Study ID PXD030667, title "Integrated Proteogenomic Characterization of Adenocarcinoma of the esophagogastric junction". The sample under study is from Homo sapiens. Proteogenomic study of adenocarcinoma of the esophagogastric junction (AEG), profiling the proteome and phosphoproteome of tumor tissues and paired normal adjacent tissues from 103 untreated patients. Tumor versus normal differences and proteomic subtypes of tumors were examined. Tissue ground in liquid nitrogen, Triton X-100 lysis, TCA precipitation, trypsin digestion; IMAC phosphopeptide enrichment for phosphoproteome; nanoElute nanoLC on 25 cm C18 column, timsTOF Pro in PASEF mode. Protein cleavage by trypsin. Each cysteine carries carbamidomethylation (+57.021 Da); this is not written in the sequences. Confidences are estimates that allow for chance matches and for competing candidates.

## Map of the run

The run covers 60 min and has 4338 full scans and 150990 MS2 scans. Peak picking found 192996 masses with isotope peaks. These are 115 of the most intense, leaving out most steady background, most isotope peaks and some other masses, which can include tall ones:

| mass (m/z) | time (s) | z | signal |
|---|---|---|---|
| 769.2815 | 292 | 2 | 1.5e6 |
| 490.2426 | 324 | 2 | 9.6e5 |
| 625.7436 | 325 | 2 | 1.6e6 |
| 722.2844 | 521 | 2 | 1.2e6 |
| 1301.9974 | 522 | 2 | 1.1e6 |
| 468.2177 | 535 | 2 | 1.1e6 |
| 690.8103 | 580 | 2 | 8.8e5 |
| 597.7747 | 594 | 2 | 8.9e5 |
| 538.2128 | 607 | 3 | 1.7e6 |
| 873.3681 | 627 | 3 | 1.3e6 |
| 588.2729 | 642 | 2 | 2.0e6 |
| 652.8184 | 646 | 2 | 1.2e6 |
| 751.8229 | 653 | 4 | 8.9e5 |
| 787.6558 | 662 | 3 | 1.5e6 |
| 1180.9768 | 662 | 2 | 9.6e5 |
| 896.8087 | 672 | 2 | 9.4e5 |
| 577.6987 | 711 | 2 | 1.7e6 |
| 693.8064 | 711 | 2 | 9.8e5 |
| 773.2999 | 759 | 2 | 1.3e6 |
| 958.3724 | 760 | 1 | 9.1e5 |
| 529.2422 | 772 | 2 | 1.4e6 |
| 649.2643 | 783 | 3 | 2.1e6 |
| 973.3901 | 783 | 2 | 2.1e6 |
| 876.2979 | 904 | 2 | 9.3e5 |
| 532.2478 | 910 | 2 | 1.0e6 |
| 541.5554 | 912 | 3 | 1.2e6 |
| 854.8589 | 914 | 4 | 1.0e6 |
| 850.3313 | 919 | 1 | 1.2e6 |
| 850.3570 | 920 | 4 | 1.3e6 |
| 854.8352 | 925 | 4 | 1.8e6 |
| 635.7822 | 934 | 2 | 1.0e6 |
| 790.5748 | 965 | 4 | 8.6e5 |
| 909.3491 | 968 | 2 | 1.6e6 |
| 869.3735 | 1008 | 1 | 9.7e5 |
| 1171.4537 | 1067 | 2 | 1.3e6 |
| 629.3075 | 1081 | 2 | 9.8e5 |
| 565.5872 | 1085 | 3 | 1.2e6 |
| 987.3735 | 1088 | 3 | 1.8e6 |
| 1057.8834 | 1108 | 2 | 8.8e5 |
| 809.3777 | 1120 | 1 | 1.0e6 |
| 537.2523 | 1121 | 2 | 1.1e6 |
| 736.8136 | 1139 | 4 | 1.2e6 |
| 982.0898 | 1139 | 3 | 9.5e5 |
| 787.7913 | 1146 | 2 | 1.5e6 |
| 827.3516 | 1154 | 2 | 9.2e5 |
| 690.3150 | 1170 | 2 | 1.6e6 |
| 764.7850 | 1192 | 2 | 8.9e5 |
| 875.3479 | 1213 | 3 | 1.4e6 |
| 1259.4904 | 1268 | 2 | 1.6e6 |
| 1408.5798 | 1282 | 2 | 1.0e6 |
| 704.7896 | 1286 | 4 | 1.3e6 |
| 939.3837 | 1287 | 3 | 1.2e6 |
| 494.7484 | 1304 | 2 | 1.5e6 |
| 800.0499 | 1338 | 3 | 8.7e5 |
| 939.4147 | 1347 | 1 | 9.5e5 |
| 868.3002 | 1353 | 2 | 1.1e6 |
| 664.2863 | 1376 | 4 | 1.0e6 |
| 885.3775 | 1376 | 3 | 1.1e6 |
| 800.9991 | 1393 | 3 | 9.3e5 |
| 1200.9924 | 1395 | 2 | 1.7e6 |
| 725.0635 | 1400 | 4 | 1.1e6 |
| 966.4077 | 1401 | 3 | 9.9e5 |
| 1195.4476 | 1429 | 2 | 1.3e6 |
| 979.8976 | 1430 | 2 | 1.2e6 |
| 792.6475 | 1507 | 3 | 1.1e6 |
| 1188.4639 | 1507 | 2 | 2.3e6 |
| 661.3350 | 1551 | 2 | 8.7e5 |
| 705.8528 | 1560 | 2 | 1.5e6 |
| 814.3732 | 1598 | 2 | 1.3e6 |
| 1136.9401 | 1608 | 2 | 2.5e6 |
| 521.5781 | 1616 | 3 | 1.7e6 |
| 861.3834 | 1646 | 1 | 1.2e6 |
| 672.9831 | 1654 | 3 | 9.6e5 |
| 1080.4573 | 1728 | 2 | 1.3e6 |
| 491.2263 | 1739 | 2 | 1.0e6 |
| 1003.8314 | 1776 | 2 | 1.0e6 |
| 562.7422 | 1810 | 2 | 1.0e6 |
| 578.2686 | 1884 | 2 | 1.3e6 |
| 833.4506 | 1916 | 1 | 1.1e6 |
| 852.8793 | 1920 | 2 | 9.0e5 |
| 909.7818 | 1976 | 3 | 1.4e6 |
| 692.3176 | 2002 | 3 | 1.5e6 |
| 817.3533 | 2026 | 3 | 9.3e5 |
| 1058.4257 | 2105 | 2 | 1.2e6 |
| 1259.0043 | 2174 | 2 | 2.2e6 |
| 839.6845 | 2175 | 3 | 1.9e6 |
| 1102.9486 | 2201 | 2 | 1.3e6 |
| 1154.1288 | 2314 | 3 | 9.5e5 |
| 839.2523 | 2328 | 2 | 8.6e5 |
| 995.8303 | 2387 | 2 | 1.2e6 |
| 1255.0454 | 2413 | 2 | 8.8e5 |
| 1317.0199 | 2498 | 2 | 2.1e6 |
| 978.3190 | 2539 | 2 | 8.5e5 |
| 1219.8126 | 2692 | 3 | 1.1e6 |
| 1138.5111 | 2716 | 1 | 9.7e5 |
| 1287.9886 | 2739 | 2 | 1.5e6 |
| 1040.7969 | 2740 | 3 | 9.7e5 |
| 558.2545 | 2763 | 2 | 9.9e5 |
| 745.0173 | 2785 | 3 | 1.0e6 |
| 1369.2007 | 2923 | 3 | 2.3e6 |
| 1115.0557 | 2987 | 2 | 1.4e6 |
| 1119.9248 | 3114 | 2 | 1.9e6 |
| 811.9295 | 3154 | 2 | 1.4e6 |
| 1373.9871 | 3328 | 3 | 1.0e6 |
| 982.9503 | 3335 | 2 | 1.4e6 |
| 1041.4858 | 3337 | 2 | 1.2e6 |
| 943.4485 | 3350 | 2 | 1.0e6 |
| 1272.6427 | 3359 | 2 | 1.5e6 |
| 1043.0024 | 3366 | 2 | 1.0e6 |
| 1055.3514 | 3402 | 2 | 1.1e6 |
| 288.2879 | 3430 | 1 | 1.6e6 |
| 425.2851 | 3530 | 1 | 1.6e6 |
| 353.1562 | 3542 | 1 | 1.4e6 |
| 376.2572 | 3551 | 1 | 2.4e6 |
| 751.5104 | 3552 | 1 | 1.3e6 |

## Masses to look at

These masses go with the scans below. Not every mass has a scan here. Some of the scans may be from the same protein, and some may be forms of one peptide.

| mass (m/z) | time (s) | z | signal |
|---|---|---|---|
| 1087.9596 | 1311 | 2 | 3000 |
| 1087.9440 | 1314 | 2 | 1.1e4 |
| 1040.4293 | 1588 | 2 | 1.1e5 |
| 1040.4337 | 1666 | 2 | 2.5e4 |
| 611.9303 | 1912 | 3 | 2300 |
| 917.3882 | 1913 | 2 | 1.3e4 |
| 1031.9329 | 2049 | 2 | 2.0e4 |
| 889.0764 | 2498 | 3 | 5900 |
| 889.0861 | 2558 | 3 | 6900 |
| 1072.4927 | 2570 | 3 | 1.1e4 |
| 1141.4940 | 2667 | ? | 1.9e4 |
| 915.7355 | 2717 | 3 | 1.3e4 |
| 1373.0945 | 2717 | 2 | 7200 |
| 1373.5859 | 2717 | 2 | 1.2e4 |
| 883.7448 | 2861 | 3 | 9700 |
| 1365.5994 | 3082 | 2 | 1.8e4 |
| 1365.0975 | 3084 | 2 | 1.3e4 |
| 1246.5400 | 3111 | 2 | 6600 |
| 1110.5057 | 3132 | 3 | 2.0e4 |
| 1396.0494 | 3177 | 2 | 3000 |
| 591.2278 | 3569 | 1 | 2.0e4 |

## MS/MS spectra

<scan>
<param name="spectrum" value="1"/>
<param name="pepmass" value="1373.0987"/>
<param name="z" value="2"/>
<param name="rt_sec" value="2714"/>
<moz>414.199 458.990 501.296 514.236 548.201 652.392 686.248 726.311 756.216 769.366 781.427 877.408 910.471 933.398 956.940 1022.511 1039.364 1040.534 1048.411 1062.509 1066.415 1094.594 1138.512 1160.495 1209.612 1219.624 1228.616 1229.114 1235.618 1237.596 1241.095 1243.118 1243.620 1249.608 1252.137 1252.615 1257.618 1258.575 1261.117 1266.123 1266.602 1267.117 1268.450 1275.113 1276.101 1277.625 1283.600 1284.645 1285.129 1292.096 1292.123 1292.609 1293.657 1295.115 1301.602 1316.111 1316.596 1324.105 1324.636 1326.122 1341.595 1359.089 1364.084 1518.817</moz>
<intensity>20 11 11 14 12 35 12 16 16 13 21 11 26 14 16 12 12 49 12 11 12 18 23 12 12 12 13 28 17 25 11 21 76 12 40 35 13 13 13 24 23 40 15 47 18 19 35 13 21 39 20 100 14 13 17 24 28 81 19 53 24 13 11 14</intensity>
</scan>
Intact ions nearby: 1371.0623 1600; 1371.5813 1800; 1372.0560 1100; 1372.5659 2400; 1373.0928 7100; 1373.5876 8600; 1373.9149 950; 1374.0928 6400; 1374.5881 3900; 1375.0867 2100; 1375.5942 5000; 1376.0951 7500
Assigned peaks: precursor-H3PO4²⁺ = 1324.105; y6 = 652.392; y8 = 910.471; y7 = 781.427; y10 = 1094.594; b9-H3PO4 = 1066.415; precursor-H2O²⁺ = 1364.084
Likeliest peptide: RQES[Phospho]S[Phospho]SSLEM[Oxidation]PSGVALEEGAHVLR
Conf.: very low
Other possibilities: RQES[Phospho]SS[Phospho]SLEM[Oxidation]PSGVALEEGAHVLR - very low; RQESS[Phospho]S[Phospho]SLEM[Oxidation]PSGVALEEGAHVLR - very low; RQES[Phospho]SSS[Phospho]LEM[Oxidation]PSGVALEEGAHVLR - very low
The fragments leave the site open.
From: Trafficking protein particle complex subunit 10 (TRAPPC10, P48553), if the peptide is right

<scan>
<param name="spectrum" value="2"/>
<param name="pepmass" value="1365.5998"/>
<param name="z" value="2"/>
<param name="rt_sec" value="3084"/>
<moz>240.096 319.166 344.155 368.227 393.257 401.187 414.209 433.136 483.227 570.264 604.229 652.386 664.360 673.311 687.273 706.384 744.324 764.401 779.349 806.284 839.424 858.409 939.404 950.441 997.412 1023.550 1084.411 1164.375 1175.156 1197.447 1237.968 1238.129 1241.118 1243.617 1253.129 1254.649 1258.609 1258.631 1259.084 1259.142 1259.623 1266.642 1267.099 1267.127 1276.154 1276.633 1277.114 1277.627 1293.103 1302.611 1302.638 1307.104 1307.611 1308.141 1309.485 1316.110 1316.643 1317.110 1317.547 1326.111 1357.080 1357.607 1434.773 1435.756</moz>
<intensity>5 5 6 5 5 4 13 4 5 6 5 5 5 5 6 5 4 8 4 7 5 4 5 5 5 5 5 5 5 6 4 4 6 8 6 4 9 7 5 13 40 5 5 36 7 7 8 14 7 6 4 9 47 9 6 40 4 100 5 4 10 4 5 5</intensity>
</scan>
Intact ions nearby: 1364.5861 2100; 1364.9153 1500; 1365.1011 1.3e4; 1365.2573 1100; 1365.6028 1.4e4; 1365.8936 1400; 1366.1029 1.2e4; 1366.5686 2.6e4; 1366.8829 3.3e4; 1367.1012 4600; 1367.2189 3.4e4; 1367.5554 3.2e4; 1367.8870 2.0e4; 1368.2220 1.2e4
Assigned peaks: precursor-H3PO4²⁺ = 1316.110; b3 = 414.209; y7-NH3 = 764.401; b10-H3PO4 = 1197.447; b5-H3PO4 = 570.264; b4-H3PO4 = 483.227; y16-NH3²⁺ = 839.424; y14 = 1434.773; y6 = 652.386; y9 = 1023.550; b9 = 1164.375
Likeliest peptide: RQES[Phospho]SS[Phospho]SLEMPSGVALEEGAHVLR selected as M+1
Conf.: very low
Other possibilities: RQES[Phospho]SSS[Phospho]LEMPSGVALEEGAHVLR selected as M+1 - very low; RQESS[Phospho]S[Phospho]SLEMPSGVALEEGAHVLR selected as M+1 - very low; RQESS[Phospho]SS[Phospho]LEMPSGVALEEGAHVLR selected as M+1 - very low
The fragments leave the site open.
From: Trafficking protein particle complex subunit 10 (TRAPPC10, P48553), if the peptide is right

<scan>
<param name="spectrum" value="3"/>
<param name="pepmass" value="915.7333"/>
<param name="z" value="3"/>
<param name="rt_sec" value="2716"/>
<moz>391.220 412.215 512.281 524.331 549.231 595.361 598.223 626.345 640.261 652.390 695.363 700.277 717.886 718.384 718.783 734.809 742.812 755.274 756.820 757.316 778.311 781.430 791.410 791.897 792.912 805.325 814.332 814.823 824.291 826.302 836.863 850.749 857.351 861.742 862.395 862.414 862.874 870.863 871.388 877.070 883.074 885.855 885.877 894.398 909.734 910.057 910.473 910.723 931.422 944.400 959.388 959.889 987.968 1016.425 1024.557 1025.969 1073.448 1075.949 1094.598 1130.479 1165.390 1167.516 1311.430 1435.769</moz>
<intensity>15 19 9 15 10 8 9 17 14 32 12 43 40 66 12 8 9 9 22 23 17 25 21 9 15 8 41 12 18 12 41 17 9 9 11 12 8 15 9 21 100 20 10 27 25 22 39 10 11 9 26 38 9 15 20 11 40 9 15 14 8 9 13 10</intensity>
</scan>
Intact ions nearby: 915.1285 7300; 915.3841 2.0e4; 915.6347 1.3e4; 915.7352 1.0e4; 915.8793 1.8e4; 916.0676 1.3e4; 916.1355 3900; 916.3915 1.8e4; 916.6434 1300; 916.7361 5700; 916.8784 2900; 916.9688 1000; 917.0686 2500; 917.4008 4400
Assigned peaks: precursor-H3PO4³⁺ = 883.074; y14²⁺ isotope = 718.384; y14²⁺ = 717.886; y8 = 910.473; y6 = 652.390; precursor-CH4SO³⁺ = 894.398; y7 = 781.430; precursor-H2O³⁺ = 909.734; precursor-NH3³⁺ = 910.057; y15²⁺ = 791.410; b7-H3PO4 = 824.291; y7²⁺ = 391.220; y10 = 1094.598; y4 = 524.331; b10 = 1311.430; b14²⁺ = 826.302; y9²⁺ = 512.281; b6 = 755.274; y5 = 595.361
Likeliest peptide: RQES[Phospho]SSS[Phospho]LEM[Oxidation]PSGVALEEGAHVLR
Conf.: very low
Other possibilities: RQESS[Phospho]SS[Phospho]LEM[Oxidation]PSGVALEEGAHVLR - very low; RQESSS[Phospho]S[Phospho]LEM[Oxidation]PSGVALEEGAHVLR - very low; RQES[Phospho]SS[Phospho]SLEM[Oxidation]PSGVALEEGAHVLR - very low
The fragments leave the site open.
From: Trafficking protein particle complex subunit 10 (TRAPPC10, P48553), if the peptide is right

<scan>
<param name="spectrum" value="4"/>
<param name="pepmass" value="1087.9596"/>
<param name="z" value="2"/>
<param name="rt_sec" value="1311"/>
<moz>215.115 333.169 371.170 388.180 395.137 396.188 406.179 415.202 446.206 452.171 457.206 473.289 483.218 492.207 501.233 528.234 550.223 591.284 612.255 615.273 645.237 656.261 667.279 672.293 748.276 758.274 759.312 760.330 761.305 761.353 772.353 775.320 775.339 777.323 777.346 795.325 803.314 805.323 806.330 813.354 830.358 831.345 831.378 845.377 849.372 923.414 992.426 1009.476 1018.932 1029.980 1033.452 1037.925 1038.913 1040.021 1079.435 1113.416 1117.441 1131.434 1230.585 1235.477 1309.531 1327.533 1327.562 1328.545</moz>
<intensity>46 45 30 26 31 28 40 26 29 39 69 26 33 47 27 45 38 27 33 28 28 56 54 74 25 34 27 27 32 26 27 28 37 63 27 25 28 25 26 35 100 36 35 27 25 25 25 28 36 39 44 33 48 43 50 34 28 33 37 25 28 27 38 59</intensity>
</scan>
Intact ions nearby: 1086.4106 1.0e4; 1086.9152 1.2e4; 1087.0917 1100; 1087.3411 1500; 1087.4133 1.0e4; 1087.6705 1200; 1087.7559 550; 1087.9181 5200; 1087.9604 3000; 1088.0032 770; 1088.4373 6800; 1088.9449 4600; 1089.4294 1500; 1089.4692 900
Assigned peaks: b10-H2O = 830.358; b8-H2O = 672.293; b5-H2O = 457.206; precursor-NH3²⁺ = 1079.435; b6-H2O = 528.234; y10-H3PO4 = 1033.452; y12 = 1327.562; b10-NH3 = 831.345; y6 = 758.274; y10-H2O = 1113.416; y10 = 1131.434; y12-H2O = 1309.531; b9 = 777.346; y8-H3PO4 = 845.377; y5 = 591.284; b9-H2O = 759.312; b4 = 388.180; y16-H2O²⁺ = 806.330; y20-NH3²⁺ = 992.426
Likeliest peptide: SSVNSAGSSAPVSTANS[Phospho]TEDAR
Conf.: moderate
Other possibilities: SSVNSAGSSAPVSTANST[Phospho]EDAR - very low
The fragments leave the site open.
From: Raftlin (RFTN1, Q14699)

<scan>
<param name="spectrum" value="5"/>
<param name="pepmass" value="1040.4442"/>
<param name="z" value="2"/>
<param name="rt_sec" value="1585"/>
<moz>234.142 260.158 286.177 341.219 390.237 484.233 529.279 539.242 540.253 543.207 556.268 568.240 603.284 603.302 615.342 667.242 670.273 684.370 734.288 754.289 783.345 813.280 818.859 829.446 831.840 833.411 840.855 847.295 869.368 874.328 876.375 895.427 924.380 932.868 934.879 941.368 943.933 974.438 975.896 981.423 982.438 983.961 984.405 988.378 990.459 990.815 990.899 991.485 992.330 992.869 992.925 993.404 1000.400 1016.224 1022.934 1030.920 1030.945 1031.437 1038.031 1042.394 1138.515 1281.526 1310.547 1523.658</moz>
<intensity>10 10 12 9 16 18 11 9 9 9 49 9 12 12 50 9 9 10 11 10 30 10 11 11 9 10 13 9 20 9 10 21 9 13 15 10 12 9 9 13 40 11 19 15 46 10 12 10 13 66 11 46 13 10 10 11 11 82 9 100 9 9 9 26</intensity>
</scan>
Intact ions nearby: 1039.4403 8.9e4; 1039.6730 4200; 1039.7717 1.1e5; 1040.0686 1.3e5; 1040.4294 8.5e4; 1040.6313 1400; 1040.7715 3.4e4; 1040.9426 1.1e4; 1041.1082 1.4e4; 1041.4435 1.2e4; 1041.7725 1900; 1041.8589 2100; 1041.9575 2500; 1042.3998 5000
Assigned peaks: precursor-H2O²⁺ = 1031.437; y6 = 615.342; y8 = 895.427; y4 = 390.237; y17²⁺ = 840.855; y7-H3PO4 = 684.370; y2 = 234.142; b14-NH3 = 1281.526; y13 = 1310.547; b10-H2O = 924.380; y11 = 1138.515; y17-H2O²⁺ = 831.840
Likeliest peptide: QPSSPSGEGDGGELS[Phospho]PQGVSK
Conf.: high
From: Raftlin (RFTN1, Q14699)

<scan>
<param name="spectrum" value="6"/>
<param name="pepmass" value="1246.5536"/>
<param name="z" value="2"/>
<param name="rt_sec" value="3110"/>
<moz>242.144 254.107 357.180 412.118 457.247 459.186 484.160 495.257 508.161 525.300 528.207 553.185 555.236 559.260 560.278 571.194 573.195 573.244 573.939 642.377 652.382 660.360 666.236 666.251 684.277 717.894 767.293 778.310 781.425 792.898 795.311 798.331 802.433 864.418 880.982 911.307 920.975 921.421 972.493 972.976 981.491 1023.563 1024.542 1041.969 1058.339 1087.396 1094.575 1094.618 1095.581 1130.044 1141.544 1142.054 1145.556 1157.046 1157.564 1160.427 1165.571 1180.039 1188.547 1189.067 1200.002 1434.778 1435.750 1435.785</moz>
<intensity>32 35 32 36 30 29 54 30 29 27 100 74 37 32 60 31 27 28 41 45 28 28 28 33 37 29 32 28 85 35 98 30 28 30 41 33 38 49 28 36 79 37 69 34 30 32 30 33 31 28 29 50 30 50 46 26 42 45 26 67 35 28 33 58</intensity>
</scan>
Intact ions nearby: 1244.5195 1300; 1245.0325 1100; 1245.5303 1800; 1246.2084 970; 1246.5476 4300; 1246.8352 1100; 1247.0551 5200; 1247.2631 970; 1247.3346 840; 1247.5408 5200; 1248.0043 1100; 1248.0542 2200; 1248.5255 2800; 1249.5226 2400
Assigned peaks: y7 = 781.425; b5-H3PO4 = 484.160; y22-H3PO4²⁺ = 1142.054; b7-H3PO4 = 684.277; y9 = 1023.563; b8 = 911.307; b6-H3PO4 = 571.194; y10 isotope = 1095.581; y10 = 1094.575; b9 = 1058.339; y14²⁺ = 717.894; y13-H2O²⁺ = 660.360; y6 = 652.382; y14 = 1434.778
Likeliest peptide: [Gln->pyro-Glu]-QESSS[Phospho]SLEM[Oxidation]PSGVALEEGAHVLR
Conf.: very low
Other possibilities: [Gln->pyro-Glu]-QESS[Phospho]SSLEM[Oxidation]PSGVALEEGAHVLR - very low; [Gln->pyro-Glu]-QESSSS[Phospho]LEM[Oxidation]PSGVALEEGAHVLR - very low; [Gln->pyro-Glu]-QES[Phospho]SSSLEM[Oxidation]PSGVALEEGAHVLR - very low
The fragments leave the site open.
From: Trafficking protein particle complex subunit 10 (TRAPPC10, P48553)

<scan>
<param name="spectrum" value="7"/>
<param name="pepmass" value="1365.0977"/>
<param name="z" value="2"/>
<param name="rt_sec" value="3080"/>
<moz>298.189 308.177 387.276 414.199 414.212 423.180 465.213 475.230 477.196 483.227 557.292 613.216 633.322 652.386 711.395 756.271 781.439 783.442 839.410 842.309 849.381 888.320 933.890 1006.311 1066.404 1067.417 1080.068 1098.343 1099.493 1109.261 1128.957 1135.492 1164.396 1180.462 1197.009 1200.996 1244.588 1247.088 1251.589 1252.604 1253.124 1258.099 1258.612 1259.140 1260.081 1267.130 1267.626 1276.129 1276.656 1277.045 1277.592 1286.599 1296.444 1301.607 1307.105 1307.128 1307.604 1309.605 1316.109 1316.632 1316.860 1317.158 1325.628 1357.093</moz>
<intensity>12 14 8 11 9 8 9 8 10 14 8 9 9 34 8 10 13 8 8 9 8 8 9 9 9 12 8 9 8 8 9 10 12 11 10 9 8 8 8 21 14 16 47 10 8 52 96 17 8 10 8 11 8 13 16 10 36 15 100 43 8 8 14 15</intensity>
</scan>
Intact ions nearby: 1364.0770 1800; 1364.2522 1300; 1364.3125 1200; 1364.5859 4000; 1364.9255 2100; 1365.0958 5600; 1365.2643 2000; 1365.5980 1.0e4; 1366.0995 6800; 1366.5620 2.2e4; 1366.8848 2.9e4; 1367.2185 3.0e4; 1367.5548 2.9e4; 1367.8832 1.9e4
Assigned peaks: precursor-H3PO4²⁺ = 1316.109; y6 = 652.386; b4-H3PO4 = 483.227; y7 = 781.439; b9 = 1164.396; b9-H3PO4 = 1066.404; b3 = 414.212; y16-NH3²⁺ = 839.410; y3 = 387.276
Likeliest peptide: RQES[Phospho]SS[Phospho]SLEMPSGVALEEGAHVLR
Conf.: very low
Other possibilities: RQES[Phospho]S[Phospho]SSLEMPSGVALEEGAHVLR - very low; RQES[Phospho]SSSLEMPS[Phospho]GVALEEGAHVLR - very low; RQES[Phospho]SSS[Phospho]LEMPSGVALEEGAHVLR - very low
The fragments leave the site open.
From: Trafficking protein particle complex subunit 10 (TRAPPC10, P48553), if the peptide is right

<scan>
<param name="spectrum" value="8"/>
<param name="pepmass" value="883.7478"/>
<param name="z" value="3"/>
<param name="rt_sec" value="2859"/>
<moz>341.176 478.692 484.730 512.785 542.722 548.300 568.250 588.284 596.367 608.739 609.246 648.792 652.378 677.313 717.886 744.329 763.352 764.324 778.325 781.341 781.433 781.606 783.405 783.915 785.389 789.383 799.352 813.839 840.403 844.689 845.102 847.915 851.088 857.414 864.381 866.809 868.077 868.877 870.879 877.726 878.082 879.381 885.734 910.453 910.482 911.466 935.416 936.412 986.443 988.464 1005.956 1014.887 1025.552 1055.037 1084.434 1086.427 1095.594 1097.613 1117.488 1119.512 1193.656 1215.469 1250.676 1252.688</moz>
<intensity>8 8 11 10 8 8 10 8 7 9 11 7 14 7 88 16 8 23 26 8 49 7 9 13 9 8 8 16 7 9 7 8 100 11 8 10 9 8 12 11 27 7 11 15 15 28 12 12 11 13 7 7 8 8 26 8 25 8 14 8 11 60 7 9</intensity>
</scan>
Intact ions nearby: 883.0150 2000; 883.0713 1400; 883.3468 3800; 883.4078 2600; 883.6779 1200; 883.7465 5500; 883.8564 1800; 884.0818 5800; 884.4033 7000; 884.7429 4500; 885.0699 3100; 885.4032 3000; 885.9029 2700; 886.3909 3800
Assigned peaks: precursor-H3PO4³⁺ = 851.088; y14²⁺ = 717.886; b10 = 1215.469; y7 = 781.433; precursor-NH3³⁺ = 878.082; b9 = 1084.434; b14²⁺ = 778.325; b15²⁺ = 813.839; b7-H3PO4 = 744.329; y8 = 910.482; y6 = 652.378; b10-H3PO4 = 1117.488; b9-H3PO4 = 986.443; y11 = 1193.656; b8-H3PO4 = 857.414; y15²⁺ = 783.405; y16²⁺ = 847.915; b9²⁺ = 542.722; b5 = 588.284; y12 = 1250.676
Likeliest peptide: RQESSSS[Phospho]LEMPSGVALEEGAHVLR
Conf.: very low
Other possibilities: RQES[Phospho]SSSLEMPSGVALEEGAHVLR - very low; RQESSS[Phospho]SLEMPSGVALEEGAHVLR - very low; RQESS[Phospho]SSLEMPSGVALEEGAHVLR - very low
The fragments leave the site open.
From: Trafficking protein particle complex subunit 10 (TRAPPC10, P48553)

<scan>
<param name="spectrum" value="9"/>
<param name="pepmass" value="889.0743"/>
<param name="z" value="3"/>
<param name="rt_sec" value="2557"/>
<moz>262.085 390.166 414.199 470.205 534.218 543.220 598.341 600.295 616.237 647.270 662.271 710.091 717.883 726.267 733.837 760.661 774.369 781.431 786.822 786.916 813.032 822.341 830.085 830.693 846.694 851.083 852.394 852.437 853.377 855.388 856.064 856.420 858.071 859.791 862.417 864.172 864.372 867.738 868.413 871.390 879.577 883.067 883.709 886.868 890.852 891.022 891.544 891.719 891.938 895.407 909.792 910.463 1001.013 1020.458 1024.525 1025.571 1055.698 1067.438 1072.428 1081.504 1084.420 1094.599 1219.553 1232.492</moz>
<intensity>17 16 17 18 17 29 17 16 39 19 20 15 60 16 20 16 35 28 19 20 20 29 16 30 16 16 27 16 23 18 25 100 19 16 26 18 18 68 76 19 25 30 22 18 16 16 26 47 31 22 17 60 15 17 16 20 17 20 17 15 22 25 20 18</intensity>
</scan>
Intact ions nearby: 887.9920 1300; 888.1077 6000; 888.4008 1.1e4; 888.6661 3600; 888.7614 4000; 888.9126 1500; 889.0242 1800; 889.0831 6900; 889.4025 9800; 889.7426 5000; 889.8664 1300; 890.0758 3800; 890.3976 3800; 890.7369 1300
Assigned peaks: precursor-H3PO4³⁺ = 856.420; y8 = 910.463; y14²⁺ = 717.883; b10²⁺ = 616.237; precursor-H2O³⁺ = 883.067; y7 = 781.431; y10 = 1094.599; b9 = 1084.420; int. LEM[Oxidation] = 390.166
Likeliest peptide: RQES[Phospho]SSSLEM[Oxidation]PSGVALEEGAHVLR
Conf.: very low
Other possibilities: RQESSS[Phospho]SLEM[Oxidation]PSGVALEEGAHVLR - very low; RQESS[Phospho]SSLEM[Oxidation]PSGVALEEGAHVLR - very low; RQESSSS[Phospho]LEM[Oxidation]PSGVALEEGAHVLR - very low
The fragments leave the site open.
From: Trafficking protein particle complex subunit 10 (TRAPPC10, P48553), if the peptide is right

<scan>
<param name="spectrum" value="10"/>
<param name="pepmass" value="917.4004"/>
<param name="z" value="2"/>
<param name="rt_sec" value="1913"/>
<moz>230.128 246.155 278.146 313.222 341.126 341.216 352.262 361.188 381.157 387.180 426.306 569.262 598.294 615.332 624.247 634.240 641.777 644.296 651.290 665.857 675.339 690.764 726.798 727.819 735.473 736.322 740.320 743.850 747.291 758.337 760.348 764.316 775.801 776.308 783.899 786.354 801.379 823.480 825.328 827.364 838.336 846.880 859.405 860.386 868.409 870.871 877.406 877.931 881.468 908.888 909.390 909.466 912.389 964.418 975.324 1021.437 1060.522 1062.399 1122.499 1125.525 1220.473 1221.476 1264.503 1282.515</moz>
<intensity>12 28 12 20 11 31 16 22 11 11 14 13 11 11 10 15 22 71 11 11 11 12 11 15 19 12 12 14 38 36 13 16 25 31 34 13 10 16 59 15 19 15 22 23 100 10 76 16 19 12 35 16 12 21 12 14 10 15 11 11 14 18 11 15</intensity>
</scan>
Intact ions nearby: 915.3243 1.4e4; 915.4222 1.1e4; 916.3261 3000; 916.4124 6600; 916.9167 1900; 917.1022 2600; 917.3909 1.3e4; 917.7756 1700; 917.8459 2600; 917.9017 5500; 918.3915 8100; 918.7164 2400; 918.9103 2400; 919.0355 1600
Assigned peaks: precursor-H3PO4²⁺ = 868.409; y6 = 644.296; y15²⁺ = 825.328; y13²⁺ = 747.291; y7 = 758.337; b4 = 341.216; y14²⁺ isotope = 776.308; y2 = 246.155; y14²⁺ = 775.801; y3 = 361.188; y9-H3PO4 = 964.418; a4 = 313.222; y11 isotope = 1221.476; b9 = 909.466; y12-H3PO4 = 1282.515; y8-H3PO4 = 827.364; y9 = 1062.399; y11 = 1220.473; y10-H3PO4 = 1021.437; precursor-NH3²⁺ = 908.888; y12²⁺ = 690.764; y7-H2O = 740.320; y11-H3PO4 = 1122.499
Likeliest peptide: ALVGICTGHS[Phospho]NPGEDAR
Conf.: very high
From: Raftlin (RFTN1, Q14699)

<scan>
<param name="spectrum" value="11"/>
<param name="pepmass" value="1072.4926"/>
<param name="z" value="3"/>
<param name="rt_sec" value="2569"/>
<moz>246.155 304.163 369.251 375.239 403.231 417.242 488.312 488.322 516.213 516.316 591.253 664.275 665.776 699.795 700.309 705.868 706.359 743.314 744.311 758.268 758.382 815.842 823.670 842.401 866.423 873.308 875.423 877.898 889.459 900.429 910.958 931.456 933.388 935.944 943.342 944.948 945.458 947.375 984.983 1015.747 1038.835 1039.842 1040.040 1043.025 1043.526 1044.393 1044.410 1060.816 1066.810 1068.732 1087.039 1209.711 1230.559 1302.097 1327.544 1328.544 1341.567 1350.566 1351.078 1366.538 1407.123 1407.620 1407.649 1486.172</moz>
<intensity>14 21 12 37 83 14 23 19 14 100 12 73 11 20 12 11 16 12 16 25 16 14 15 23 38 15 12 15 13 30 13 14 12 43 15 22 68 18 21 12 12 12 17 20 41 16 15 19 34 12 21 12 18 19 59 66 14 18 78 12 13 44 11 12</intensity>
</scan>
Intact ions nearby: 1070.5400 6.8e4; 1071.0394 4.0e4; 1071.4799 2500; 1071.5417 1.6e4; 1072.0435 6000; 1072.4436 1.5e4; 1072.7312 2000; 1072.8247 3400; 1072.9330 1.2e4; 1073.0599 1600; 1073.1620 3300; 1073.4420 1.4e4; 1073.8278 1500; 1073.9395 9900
Assigned peaks: b5 = 516.316; b4 = 403.231; y12²⁺ = 664.275; y12 isotope = 1328.544; y12 = 1327.544; b19-H2O²⁺ = 935.944; b21²⁺ isotope = 1043.526; a4 = 375.239; precursor-NH3³⁺ = 1066.810; b18-H2O²⁺ = 900.429; y6 = 758.268; b19²⁺ = 944.948; b3 = 304.163; b20-NH3²⁺ = 984.983; y13²⁺ = 699.795; b21²⁺ = 1043.025; a5 = 488.322; y26²⁺ = 1350.566; b13-NH3²⁺ = 706.359; b14²⁺ = 758.382; y9 = 1044.393; y8 = 943.342; y2 = 246.155; y26-H2O²⁺ = 1341.567; y27²⁺ = 1407.123; precursor-H3PO4³⁺ = 1039.842; y14²⁺ = 743.314; y28-H3PO4²⁺ = 1407.649; b13-H2O²⁺ = 705.868
Likeliest peptide: FVGVIPQYHSSVNSAGSSAPVSTANS[Phospho]TEDAR
Conf.: moderate
Other possibilities: FVGVIPQYHSSVNSAGSSAPVSTANST[Phospho]EDAR - very low
The fragments leave the site open.
From: Raftlin (RFTN1, Q14699)

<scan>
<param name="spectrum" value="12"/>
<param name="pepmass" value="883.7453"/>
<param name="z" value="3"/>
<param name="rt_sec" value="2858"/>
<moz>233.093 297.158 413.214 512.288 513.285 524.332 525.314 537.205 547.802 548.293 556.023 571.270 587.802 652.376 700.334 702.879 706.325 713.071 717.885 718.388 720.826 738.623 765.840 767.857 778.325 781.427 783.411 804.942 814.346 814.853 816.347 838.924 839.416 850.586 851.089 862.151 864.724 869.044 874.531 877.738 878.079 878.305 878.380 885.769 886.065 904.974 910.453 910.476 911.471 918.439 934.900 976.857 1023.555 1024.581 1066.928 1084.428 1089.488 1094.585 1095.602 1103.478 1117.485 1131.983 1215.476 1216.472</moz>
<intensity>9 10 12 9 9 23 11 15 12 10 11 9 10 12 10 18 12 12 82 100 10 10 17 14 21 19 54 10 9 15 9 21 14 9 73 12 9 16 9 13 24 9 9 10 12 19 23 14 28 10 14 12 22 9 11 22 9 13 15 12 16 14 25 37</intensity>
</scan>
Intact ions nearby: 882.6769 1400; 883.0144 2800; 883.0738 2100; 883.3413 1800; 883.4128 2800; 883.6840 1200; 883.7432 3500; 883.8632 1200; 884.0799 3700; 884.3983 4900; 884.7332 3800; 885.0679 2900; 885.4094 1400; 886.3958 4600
Assigned peaks: y14²⁺ isotope = 718.388; y14²⁺ = 717.885; precursor-H3PO4³⁺ = 851.089; y15²⁺ = 783.411; b10 isotope = 1216.472; b10 = 1215.476; precursor-NH3³⁺ = 878.079; y4 = 524.332; b9 = 1084.428; y9 = 1023.555; y16-H2O²⁺ = 838.924; b14²⁺ = 778.325; y7 = 781.427; b10-H3PO4 = 1117.485; b17²⁺ = 934.900; y8 = 910.476; y16-NH3²⁺ = 839.416; b21²⁺ = 1131.983; y10 = 1094.585; precursor-H2O³⁺ = 877.738; y10²⁺ = 547.802; y6 = 652.376; y9²⁺ = 512.288
Likeliest peptide: RQES[Phospho]SSSLEMPSGVALEEGAHVLR
Conf.: very low
Other possibilities: RQESS[Phospho]SSLEMPSGVALEEGAHVLR - very low; RQESSS[Phospho]SLEMPSGVALEEGAHVLR - very low; RQESSSS[Phospho]LEMPSGVALEEGAHVLR - very low
The fragments leave the site open.
From: Trafficking protein particle complex subunit 10 (TRAPPC10, P48553)

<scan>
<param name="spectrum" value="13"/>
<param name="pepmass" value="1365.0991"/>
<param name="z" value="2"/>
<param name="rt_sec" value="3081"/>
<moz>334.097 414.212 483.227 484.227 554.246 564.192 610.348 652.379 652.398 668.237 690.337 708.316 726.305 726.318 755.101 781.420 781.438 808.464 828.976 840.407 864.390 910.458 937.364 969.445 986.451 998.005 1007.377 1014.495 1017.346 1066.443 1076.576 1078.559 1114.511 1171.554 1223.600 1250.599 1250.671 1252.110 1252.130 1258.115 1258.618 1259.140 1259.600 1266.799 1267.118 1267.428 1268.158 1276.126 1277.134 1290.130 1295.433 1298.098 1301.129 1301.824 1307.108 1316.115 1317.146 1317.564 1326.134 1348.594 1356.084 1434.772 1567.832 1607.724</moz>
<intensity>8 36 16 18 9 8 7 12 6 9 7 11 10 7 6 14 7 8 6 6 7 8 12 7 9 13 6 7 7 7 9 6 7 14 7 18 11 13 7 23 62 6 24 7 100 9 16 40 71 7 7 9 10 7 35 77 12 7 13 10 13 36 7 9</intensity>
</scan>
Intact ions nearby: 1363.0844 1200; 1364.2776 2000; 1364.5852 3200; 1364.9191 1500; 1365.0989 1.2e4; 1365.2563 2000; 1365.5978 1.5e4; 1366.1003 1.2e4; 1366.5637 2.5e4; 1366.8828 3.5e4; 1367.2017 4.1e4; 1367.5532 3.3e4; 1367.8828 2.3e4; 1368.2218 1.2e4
Assigned peaks: precursor-H3PO4²⁺ = 1316.115; y14 = 1434.772; b3 = 414.212; b4-H3PO4 = 483.227; precursor-H2O²⁺ = 1356.084; b8-H3PO4 = 937.364; y12 = 1250.671; y10-H2O = 1076.576; b5 = 668.237; y8 = 910.458; b4-NH3 = 564.192; b10 = 1295.433; b8-H2O = 1017.346; y7 = 781.438; y6 = 652.398
Likeliest peptide: RQES[Phospho]SS[Phospho]SLEMPSGVALEEGAHVLR
Conf.: very low
Other possibilities: RQES[Phospho]S[Phospho]SSLEMPSGVALEEGAHVLR - very low; RQES[Phospho]SSS[Phospho]LEMPSGVALEEGAHVLR - very low; RQESS[Phospho]S[Phospho]SLEMPSGVALEEGAHVLR - very low
The fragments leave the site open.
From: Trafficking protein particle complex subunit 10 (TRAPPC10, P48553), if the peptide is right

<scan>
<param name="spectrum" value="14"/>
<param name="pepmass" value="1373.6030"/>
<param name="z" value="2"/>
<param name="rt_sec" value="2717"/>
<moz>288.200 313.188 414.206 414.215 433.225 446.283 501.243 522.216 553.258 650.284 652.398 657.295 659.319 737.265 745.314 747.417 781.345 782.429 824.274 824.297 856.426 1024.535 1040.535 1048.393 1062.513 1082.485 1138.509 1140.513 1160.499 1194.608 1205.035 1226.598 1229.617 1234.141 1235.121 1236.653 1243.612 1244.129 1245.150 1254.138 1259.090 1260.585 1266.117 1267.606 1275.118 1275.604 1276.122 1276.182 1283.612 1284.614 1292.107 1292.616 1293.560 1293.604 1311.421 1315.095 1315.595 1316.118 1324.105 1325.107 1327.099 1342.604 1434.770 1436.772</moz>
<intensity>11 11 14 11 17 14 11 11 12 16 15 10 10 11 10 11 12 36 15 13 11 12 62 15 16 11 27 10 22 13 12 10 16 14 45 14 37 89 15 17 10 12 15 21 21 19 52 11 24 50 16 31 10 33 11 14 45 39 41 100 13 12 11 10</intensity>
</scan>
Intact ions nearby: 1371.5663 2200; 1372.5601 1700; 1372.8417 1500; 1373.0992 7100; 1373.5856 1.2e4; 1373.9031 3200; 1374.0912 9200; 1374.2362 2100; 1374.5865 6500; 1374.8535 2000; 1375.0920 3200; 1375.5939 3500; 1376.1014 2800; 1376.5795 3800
Assigned peaks: precursor-H3PO4²⁺ = 1324.105; y6 = 652.398; b3 = 414.206; b7-H3PO4 = 824.297; b6-H2O = 737.265; b10 = 1311.421; y14 = 1434.770; y2 = 288.200; b4 = 501.243; b6-H3PO4 = 657.295
Likeliest peptide: RQESSS[Phospho]S[Phospho]LEM[Oxidation]PSGVALEEGAHVLR selected as M+1
Conf.: very low
Other possibilities: RQESS[Phospho]SS[Phospho]LEM[Oxidation]PSGVALEEGAHVLR selected as M+1 - very low; RQESS[Phospho]S[Phospho]SLEM[Oxidation]PSGVALEEGAHVLR selected as M+1 - very low; RQES[Phospho]SSS[Phospho]LEM[Oxidation]PSGVALEEGAHVLR selected as M+1 - very low
The fragments leave the site open.
From: Trafficking protein particle complex subunit 10 (TRAPPC10, P48553), if the peptide is right

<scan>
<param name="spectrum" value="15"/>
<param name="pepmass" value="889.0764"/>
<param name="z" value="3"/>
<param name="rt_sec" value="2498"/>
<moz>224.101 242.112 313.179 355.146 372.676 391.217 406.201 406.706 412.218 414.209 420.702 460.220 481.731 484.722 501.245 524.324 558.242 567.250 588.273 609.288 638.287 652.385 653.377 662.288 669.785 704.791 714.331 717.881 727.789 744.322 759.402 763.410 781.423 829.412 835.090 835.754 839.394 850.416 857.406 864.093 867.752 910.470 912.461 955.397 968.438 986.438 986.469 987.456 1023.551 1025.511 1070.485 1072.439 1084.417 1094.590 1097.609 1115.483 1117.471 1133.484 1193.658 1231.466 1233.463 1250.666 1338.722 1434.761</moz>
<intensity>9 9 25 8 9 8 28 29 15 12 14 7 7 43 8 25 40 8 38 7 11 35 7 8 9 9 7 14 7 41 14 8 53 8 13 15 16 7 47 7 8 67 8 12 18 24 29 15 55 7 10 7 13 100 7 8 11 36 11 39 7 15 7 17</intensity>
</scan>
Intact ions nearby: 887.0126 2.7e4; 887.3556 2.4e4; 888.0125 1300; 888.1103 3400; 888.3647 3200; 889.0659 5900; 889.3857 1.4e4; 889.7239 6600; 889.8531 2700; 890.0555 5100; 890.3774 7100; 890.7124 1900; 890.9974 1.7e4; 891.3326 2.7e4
Assigned peaks: y10 = 1094.590; y8 = 910.470; y9 = 1023.551; y7 = 781.423; b8-H3PO4 = 857.406; b7-H3PO4 = 744.322; b10 = 1231.466; b5 = 588.273; b10-H3PO4 = 1133.484; y6 = 652.385; b9-H3PO4 = 986.469; y4 = 524.324; y14 = 1434.761; y12 = 1250.666; int. PSGVA = 412.218; y14²⁺ = 717.881; b9 = 1084.417; b3 = 414.209; b8 = 955.397; y11 = 1193.658; int. PSG-H2O = 224.101; int. PSG = 242.112; y7²⁺ = 391.217; b16-H3PO4²⁺ = 829.412; b10-H3PO4²⁺ = 567.250; b4 = 501.245; y17²⁺ = 912.461; y7-H2O = 763.410; b13-H2O²⁺ = 727.789
Likeliest peptide: RQESSS[Phospho]SLEM[Oxidation]PSGVALEEGAHVLR
Conf.: low
Other possibilities: RQESSSS[Phospho]LEM[Oxidation]PSGVALEEGAHVLR - low; RQESS[Phospho]SSLEM[Oxidation]PSGVALEEGAHVLR - very low
The fragments leave the site open.
From: Trafficking protein particle complex subunit 10 (TRAPPC10, P48553)

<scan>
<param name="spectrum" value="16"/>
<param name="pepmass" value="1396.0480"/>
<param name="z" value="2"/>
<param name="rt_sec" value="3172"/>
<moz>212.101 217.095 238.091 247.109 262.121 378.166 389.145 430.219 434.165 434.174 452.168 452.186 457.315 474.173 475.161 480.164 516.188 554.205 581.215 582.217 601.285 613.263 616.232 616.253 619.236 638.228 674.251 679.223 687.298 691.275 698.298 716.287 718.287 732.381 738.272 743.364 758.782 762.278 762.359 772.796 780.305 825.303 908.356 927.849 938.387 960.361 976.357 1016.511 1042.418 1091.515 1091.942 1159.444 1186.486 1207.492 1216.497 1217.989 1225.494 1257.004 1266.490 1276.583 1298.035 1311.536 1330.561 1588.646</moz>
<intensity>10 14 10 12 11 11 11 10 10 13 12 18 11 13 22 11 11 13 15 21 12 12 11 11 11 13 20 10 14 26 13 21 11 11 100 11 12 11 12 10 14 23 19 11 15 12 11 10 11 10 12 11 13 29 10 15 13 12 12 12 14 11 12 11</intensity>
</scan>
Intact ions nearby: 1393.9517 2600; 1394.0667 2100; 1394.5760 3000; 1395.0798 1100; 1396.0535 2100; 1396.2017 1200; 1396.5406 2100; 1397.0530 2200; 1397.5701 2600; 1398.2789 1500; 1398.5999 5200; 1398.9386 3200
Assigned peaks: -
Likeliest peptide: no confident match

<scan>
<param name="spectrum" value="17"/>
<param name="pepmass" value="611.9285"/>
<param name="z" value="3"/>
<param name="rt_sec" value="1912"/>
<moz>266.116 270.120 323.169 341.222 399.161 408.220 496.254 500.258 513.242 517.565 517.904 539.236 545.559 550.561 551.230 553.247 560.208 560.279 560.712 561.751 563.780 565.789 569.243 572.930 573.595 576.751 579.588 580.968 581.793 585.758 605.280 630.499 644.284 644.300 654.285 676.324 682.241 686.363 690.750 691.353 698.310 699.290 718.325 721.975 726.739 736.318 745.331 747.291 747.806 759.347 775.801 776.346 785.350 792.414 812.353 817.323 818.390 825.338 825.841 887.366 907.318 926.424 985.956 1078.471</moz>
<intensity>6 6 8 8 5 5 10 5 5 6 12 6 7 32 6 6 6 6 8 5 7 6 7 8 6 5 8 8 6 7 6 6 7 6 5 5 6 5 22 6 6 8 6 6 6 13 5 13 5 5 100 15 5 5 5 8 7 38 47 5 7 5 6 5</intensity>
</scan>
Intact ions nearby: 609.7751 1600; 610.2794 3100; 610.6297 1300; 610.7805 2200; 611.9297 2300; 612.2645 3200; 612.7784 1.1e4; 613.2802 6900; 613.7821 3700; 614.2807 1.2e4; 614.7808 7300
The same neutral mass as scan 10, at another charge and at about the same time. Shared peaks include scan 10's b4, y6, y12²⁺, y13²⁺, y14²⁺ and y15²⁺.
Assigned peaks: y14²⁺ = 775.801; y15²⁺ isotope = 825.841; y15²⁺ = 825.338; y15³⁺ = 550.561; y12²⁺ = 690.750; y15-H3PO4²⁺ = 776.346; y13²⁺ = 747.291; y10²⁺ isotope = 560.712; b4 = 341.222; b12²⁺ = 644.284; y8-H2O = 907.318; y10²⁺ = 560.208; y6 = 644.300; y12-NH3²⁺ = 682.241; y13-H3PO4²⁺ = 698.310; y11-H3PO4²⁺ = 561.751
Likeliest peptide: ALVGICTGHS[Phospho]NPGEDAR
Conf.: high
Other possibilities: ALVGICT[Phospho]GHSNPGEDAR - very low
The fragments leave the site open.
From: Raftlin (RFTN1, Q14699)

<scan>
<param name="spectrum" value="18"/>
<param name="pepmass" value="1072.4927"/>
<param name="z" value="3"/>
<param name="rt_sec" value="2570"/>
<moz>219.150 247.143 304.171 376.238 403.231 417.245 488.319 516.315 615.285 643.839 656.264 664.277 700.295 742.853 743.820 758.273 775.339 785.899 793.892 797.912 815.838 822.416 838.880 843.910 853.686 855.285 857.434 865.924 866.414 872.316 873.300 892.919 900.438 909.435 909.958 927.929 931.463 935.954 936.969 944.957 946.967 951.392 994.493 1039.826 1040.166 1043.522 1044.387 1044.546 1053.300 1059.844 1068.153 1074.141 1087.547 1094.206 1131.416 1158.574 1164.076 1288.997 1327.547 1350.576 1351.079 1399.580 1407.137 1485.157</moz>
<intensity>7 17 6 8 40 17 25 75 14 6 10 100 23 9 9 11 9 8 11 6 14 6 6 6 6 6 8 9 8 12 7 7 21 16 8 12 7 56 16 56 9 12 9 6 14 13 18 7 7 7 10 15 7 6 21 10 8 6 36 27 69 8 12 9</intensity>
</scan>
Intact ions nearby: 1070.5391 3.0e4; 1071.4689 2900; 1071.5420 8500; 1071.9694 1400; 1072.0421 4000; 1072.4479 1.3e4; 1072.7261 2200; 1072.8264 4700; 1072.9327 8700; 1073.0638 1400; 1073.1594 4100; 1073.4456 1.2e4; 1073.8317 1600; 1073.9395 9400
Assigned peaks: y12²⁺ = 664.277; b5 = 516.315; y26²⁺ isotope = 1351.079; b19-H2O²⁺ = 935.954; b19²⁺ = 944.957; b4 = 403.231; y12 = 1327.547; y26²⁺ = 1350.576; a5 = 488.319; b18-H2O²⁺ = 900.438; y10 = 1131.416; y9 = 1044.387; b2 = 247.143; b18²⁺ = 909.435; precursor-H3PO4³⁺ isotope = 1040.166; y12-H3PO4²⁺ = 615.285; y19²⁺ = 951.392; y7 = 872.316; y6 = 758.273; b15²⁺ = 793.892; b17²⁺ = 865.924; y29²⁺ = 1485.157; b24-NH3²⁺ = 1164.076; a2 = 219.150; precursor-H3PO4³⁺ = 1039.826; b16²⁺ = 822.416; y7-NH3 = 855.285
Likeliest peptide: FVGVIPQYHSSVNSAGSSAPVSTANS[Phospho]TEDAR
Conf.: low
Other possibilities: FVGVIPQYHSSVNSAGSSAPVSTANST[Phospho]EDAR - very low
The fragments leave the site open.
From: Raftlin (RFTN1, Q14699)

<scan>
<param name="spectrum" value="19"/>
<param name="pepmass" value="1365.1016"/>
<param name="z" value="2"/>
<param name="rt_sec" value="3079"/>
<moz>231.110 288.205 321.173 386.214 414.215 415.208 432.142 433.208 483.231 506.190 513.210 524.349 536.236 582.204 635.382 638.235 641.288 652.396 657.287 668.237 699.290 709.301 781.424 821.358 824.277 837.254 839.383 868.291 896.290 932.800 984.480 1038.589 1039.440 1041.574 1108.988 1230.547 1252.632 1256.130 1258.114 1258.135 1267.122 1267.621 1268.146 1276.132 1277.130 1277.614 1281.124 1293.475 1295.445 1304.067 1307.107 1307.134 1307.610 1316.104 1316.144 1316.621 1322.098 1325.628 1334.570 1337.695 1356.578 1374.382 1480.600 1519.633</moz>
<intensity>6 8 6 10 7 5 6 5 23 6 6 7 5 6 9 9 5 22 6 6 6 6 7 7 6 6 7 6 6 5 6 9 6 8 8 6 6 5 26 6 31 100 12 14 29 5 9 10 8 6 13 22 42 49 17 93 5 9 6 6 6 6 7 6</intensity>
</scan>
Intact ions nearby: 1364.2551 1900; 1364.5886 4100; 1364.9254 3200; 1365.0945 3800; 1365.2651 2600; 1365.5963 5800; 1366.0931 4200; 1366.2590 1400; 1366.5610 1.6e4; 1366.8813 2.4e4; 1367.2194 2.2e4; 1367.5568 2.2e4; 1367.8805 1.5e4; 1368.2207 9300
Assigned peaks: precursor-H3PO4²⁺ = 1316.104; b4-H3PO4 = 483.231; y6 = 652.396; a3 = 386.214; y2 = 288.205; b10 = 1295.445; y7 = 781.424; b3 = 414.215; precursor-NH3²⁺ = 1356.578; b5 = 668.237; y13 = 1337.695
Likeliest peptide: RQES[Phospho]SS[Phospho]SLEMPSGVALEEGAHVLR
Conf.: very low
Other possibilities: RQES[Phospho]SSS[Phospho]LEMPSGVALEEGAHVLR - very low; RQES[Phospho]S[Phospho]SSLEMPSGVALEEGAHVLR - very low; RQESS[Phospho]SS[Phospho]LEMPSGVALEEGAHVLR - very low
The fragments leave the site open.
From: Trafficking protein particle complex subunit 10 (TRAPPC10, P48553), if the peptide is right

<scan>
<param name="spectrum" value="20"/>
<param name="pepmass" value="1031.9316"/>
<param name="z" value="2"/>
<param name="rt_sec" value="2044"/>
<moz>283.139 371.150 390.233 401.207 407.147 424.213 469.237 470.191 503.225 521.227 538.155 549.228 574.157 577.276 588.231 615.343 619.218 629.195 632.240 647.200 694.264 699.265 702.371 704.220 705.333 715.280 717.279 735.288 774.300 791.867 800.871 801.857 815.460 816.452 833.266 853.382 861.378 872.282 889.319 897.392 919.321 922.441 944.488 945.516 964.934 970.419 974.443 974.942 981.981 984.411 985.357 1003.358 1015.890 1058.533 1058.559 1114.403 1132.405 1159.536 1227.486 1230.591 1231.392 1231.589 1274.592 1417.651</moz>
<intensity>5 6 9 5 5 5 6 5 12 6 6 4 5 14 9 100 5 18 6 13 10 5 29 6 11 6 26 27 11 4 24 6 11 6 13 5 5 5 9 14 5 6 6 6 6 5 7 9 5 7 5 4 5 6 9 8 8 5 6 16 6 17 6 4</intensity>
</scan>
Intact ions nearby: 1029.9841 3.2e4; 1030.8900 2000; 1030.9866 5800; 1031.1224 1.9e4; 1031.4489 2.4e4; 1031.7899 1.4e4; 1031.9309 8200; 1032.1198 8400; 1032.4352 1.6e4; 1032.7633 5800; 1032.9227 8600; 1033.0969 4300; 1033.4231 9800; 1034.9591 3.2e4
Assigned peaks: y6 = 615.343; y7 = 702.371; b8-H3PO4 = 735.288; y17²⁺ = 800.871; b6-H2O = 629.195; y13 isotope = 1231.589; y13 = 1230.591; b8 = 833.266; b6 = 647.200; y8 = 815.460; y4 = 390.233; y11 = 1058.559; b7 = 704.220; b13-NH3 = 1231.392; y9 = 944.488; int. PQGVS = 469.237; int. PQG = 283.139; b9-H2O = 872.282; b6-H3PO4 = 549.228; y17-H2O²⁺ = 791.867
Likeliest peptide: [Gln->pyro-Glu]-QPSS[Phospho]PSGEGDGGELSPQGVSK
Conf.: moderate
Other possibilities: [Gln->pyro-Glu]-QPS[Phospho]SPSGEGDGGELSPQGVSK - very low; [Gln->pyro-Glu]-QPSSPS[Phospho]GEGDGGELSPQGVSK - very low
The fragments leave the site open.
From: Raftlin (RFTN1, Q14699)

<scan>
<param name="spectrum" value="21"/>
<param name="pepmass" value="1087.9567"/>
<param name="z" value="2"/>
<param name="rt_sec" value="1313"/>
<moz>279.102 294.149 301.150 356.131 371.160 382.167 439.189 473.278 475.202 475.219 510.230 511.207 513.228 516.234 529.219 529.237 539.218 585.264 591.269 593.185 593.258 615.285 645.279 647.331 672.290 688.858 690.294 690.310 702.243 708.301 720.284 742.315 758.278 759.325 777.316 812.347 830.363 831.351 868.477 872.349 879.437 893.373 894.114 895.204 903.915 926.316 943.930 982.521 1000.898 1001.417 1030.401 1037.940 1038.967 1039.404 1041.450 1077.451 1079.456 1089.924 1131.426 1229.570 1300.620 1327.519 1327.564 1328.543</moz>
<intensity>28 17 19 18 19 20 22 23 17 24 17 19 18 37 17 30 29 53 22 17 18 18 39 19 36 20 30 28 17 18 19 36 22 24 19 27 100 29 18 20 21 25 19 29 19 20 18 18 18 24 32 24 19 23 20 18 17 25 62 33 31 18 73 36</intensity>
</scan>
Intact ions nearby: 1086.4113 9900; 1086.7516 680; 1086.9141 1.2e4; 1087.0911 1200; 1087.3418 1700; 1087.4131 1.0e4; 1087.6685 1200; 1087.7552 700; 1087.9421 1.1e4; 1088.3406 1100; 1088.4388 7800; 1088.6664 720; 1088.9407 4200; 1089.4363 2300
Assigned peaks: b10-H2O = 830.363; y12 = 1327.564; b7-H2O = 585.264; y13-H3PO4 = 1300.620; b10-NH3 = 831.351; b8 = 690.310; b9-H2O = 759.325; b5 = 475.219; y6 = 758.278; b4-NH3 = 371.160; precursor-NH3²⁺ = 1079.456
Likeliest peptide: SSVNSAGSSAPVSTANS[Phospho]TEDAR
Conf.: moderate
Other possibilities: SSVNSAGSSAPVSTANST[Phospho]EDAR - very low
The fragments leave the site open.
From: Raftlin (RFTN1, Q14699), if the peptide is right

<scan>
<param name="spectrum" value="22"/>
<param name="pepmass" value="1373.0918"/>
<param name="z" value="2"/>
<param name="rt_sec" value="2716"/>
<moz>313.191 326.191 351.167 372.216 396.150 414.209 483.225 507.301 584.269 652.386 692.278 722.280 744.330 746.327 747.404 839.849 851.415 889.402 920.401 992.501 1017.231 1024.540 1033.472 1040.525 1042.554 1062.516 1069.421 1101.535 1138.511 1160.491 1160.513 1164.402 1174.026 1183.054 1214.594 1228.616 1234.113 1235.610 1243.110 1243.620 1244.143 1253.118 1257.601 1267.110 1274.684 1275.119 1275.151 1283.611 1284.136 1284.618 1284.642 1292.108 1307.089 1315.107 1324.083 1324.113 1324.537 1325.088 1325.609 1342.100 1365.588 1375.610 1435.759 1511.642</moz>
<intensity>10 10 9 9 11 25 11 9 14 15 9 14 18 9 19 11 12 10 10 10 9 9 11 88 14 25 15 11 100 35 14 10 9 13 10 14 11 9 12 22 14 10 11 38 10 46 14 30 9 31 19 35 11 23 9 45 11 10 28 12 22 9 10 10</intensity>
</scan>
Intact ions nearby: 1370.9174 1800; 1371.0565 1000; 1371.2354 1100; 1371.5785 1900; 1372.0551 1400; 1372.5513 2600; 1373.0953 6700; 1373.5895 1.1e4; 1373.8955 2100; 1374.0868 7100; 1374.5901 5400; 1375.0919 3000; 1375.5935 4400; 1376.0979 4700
Assigned peaks: precursor-H3PO4²⁺ = 1324.113; b3 = 414.209; y6 = 652.386; b4-H3PO4 = 483.225; b9 = 1164.402; y4-NH3 = 507.301
Likeliest peptide: RQES[Phospho]SS[Phospho]SLEM[Oxidation]PSGVALEEGAHVLR
Conf.: very low
Other possibilities: RQES[Phospho]S[Phospho]SSLEM[Oxidation]PSGVALEEGAHVLR - very low; RQES[Phospho]SSS[Phospho]LEM[Oxidation]PSGVALEEGAHVLR - very low; RQESS[Phospho]S[Phospho]SLEM[Oxidation]PSGVALEEGAHVLR - very low
The fragments leave the site open.
From: Trafficking protein particle complex subunit 10 (TRAPPC10, P48553), if the peptide is right

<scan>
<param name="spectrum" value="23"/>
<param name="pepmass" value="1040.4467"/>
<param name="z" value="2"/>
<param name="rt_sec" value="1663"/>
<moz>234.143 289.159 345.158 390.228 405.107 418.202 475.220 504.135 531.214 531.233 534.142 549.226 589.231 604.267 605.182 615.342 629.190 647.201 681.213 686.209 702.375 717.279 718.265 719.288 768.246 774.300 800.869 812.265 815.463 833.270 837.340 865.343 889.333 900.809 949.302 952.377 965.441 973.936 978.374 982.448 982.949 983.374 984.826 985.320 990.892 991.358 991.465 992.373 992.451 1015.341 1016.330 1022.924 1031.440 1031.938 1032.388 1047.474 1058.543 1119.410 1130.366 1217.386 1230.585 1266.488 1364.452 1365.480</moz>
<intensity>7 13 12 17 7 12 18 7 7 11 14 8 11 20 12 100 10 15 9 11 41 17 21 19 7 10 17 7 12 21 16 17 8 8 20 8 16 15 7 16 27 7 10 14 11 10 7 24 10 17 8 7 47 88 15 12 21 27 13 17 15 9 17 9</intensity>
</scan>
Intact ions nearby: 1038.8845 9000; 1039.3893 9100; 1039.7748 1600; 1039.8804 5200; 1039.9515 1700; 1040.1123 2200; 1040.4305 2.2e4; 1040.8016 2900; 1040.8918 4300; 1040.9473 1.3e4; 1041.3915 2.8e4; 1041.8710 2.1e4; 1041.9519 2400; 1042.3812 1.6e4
Same precursor as scan 5. A modification may sit on another residue here, which would move the fragments between the two sites. Recurring here: that scan's y2, y4 and y6.
Assigned peaks: y6 = 615.342; precursor-NH3²⁺ = 1031.938; precursor-H2O²⁺ = 1031.440; y7 = 702.375; b8-NH3 = 833.270; y11 = 1058.543; y4 = 390.228; y17²⁺ = 800.869; y13 = 1230.585; b6-NH3 = 647.201; y8 = 815.463; precursor-H3PO4²⁺ = 991.465; y2 = 234.143
Likeliest peptide: QPSS[Phospho]PSGEGDGGELSPQGVSK
Conf.: moderate
Other possibilities: QPS[Phospho]SPSGEGDGGELSPQGVSK - very low
The fragments leave the site open.
From: Raftlin (RFTN1, Q14699)

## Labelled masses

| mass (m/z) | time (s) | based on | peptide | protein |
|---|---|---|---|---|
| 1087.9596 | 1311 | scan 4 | SSVNSAGSSAPVSTANS[Phospho]TEDAR (site uncertain) | RFTN1 |
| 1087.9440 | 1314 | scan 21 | SSVNSAGSSAPVSTANS[Phospho]TEDAR (uncertain) | RFTN1, if the peptide is right |
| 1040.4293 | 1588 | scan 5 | QPSSPSGEGDGGELS[Phospho]PQGVSK | RFTN1 |
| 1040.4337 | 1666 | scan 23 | QPSS[Phospho]PSGEGDGGELSPQGVSK (site uncertain) | RFTN1 |
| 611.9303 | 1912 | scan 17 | ALVGICTGHS[Phospho]NPGEDAR (site uncertain) | RFTN1 |
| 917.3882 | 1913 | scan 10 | ALVGICTGHS[Phospho]NPGEDAR | RFTN1 |
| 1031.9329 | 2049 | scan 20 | [Gln->pyro-Glu]-QPSS[Phospho]PSGEGDGGELSPQGVSK (site uncertain) | RFTN1 |
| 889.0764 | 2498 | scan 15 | RQESSS[Phospho]SLEM[Oxidation]PSGVALEEGAHVLR (site uncertain) | TRAPPC10 |
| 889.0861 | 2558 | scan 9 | RQES[Phospho]SSSLEM[Oxidation]PSGVALEEGAHVLR (only a guess) | TRAPPC10, if the peptide is right |
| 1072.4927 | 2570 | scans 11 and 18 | FVGVIPQYHSSVNSAGSSAPVSTANS[Phospho]TEDAR (site uncertain) | RFTN1 |
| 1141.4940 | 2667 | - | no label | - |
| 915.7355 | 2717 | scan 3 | RQES[Phospho]SSS[Phospho]LEM[Oxidation]PSGVALEEGAHVLR (only a guess) | TRAPPC10, if the peptide is right |
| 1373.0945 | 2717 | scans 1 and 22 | RQES[Phospho]SS[Phospho]SLEM[Oxidation]PSGVALEEGAHVLR (only a guess) | TRAPPC10, if the peptide is right |
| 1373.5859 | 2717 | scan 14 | RQESSS[Phospho]S[Phospho]LEM[Oxidation]PSGVALEEGAHVLR selected as M+1 (only a guess) | TRAPPC10, if the peptide is right |
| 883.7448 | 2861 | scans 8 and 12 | RQESSSS[Phospho]LEMPSGVALEEGAHVLR (site uncertain) | TRAPPC10 |
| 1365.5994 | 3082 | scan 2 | RQES[Phospho]SS[Phospho]SLEMPSGVALEEGAHVLR selected as M+1 (only a guess) | TRAPPC10, if the peptide is right |
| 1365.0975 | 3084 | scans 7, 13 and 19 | RQES[Phospho]SS[Phospho]SLEMPSGVALEEGAHVLR (only a guess) | TRAPPC10, if the peptide is right |
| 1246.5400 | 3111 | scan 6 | [Gln->pyro-Glu]-QESSS[Phospho]SLEM[Oxidation]PSGVALEEGAHVLR (site uncertain) | TRAPPC10 |
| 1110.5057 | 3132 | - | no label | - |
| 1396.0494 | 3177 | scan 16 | no label | - |
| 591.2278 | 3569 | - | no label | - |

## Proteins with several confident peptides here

- Scans 4, 5, 10, 11, 17, 18, 20 and 23: 4 peptides of Raftlin (RFTN1, Q14699). These scans cover residues 158-188, 236-256 and 546-562 of its 578 residues. Scan 21 may belong here too.
- Scans 6, 8, 12 and 15: 2 peptides of Trafficking protein particle complex subunit 10 (TRAPPC10, P48553). These scans cover residues 705-728 of its 1259 residues. Scans 1, 2, 3, 7, 9, 13, 14, 19 and 22 may belong here too.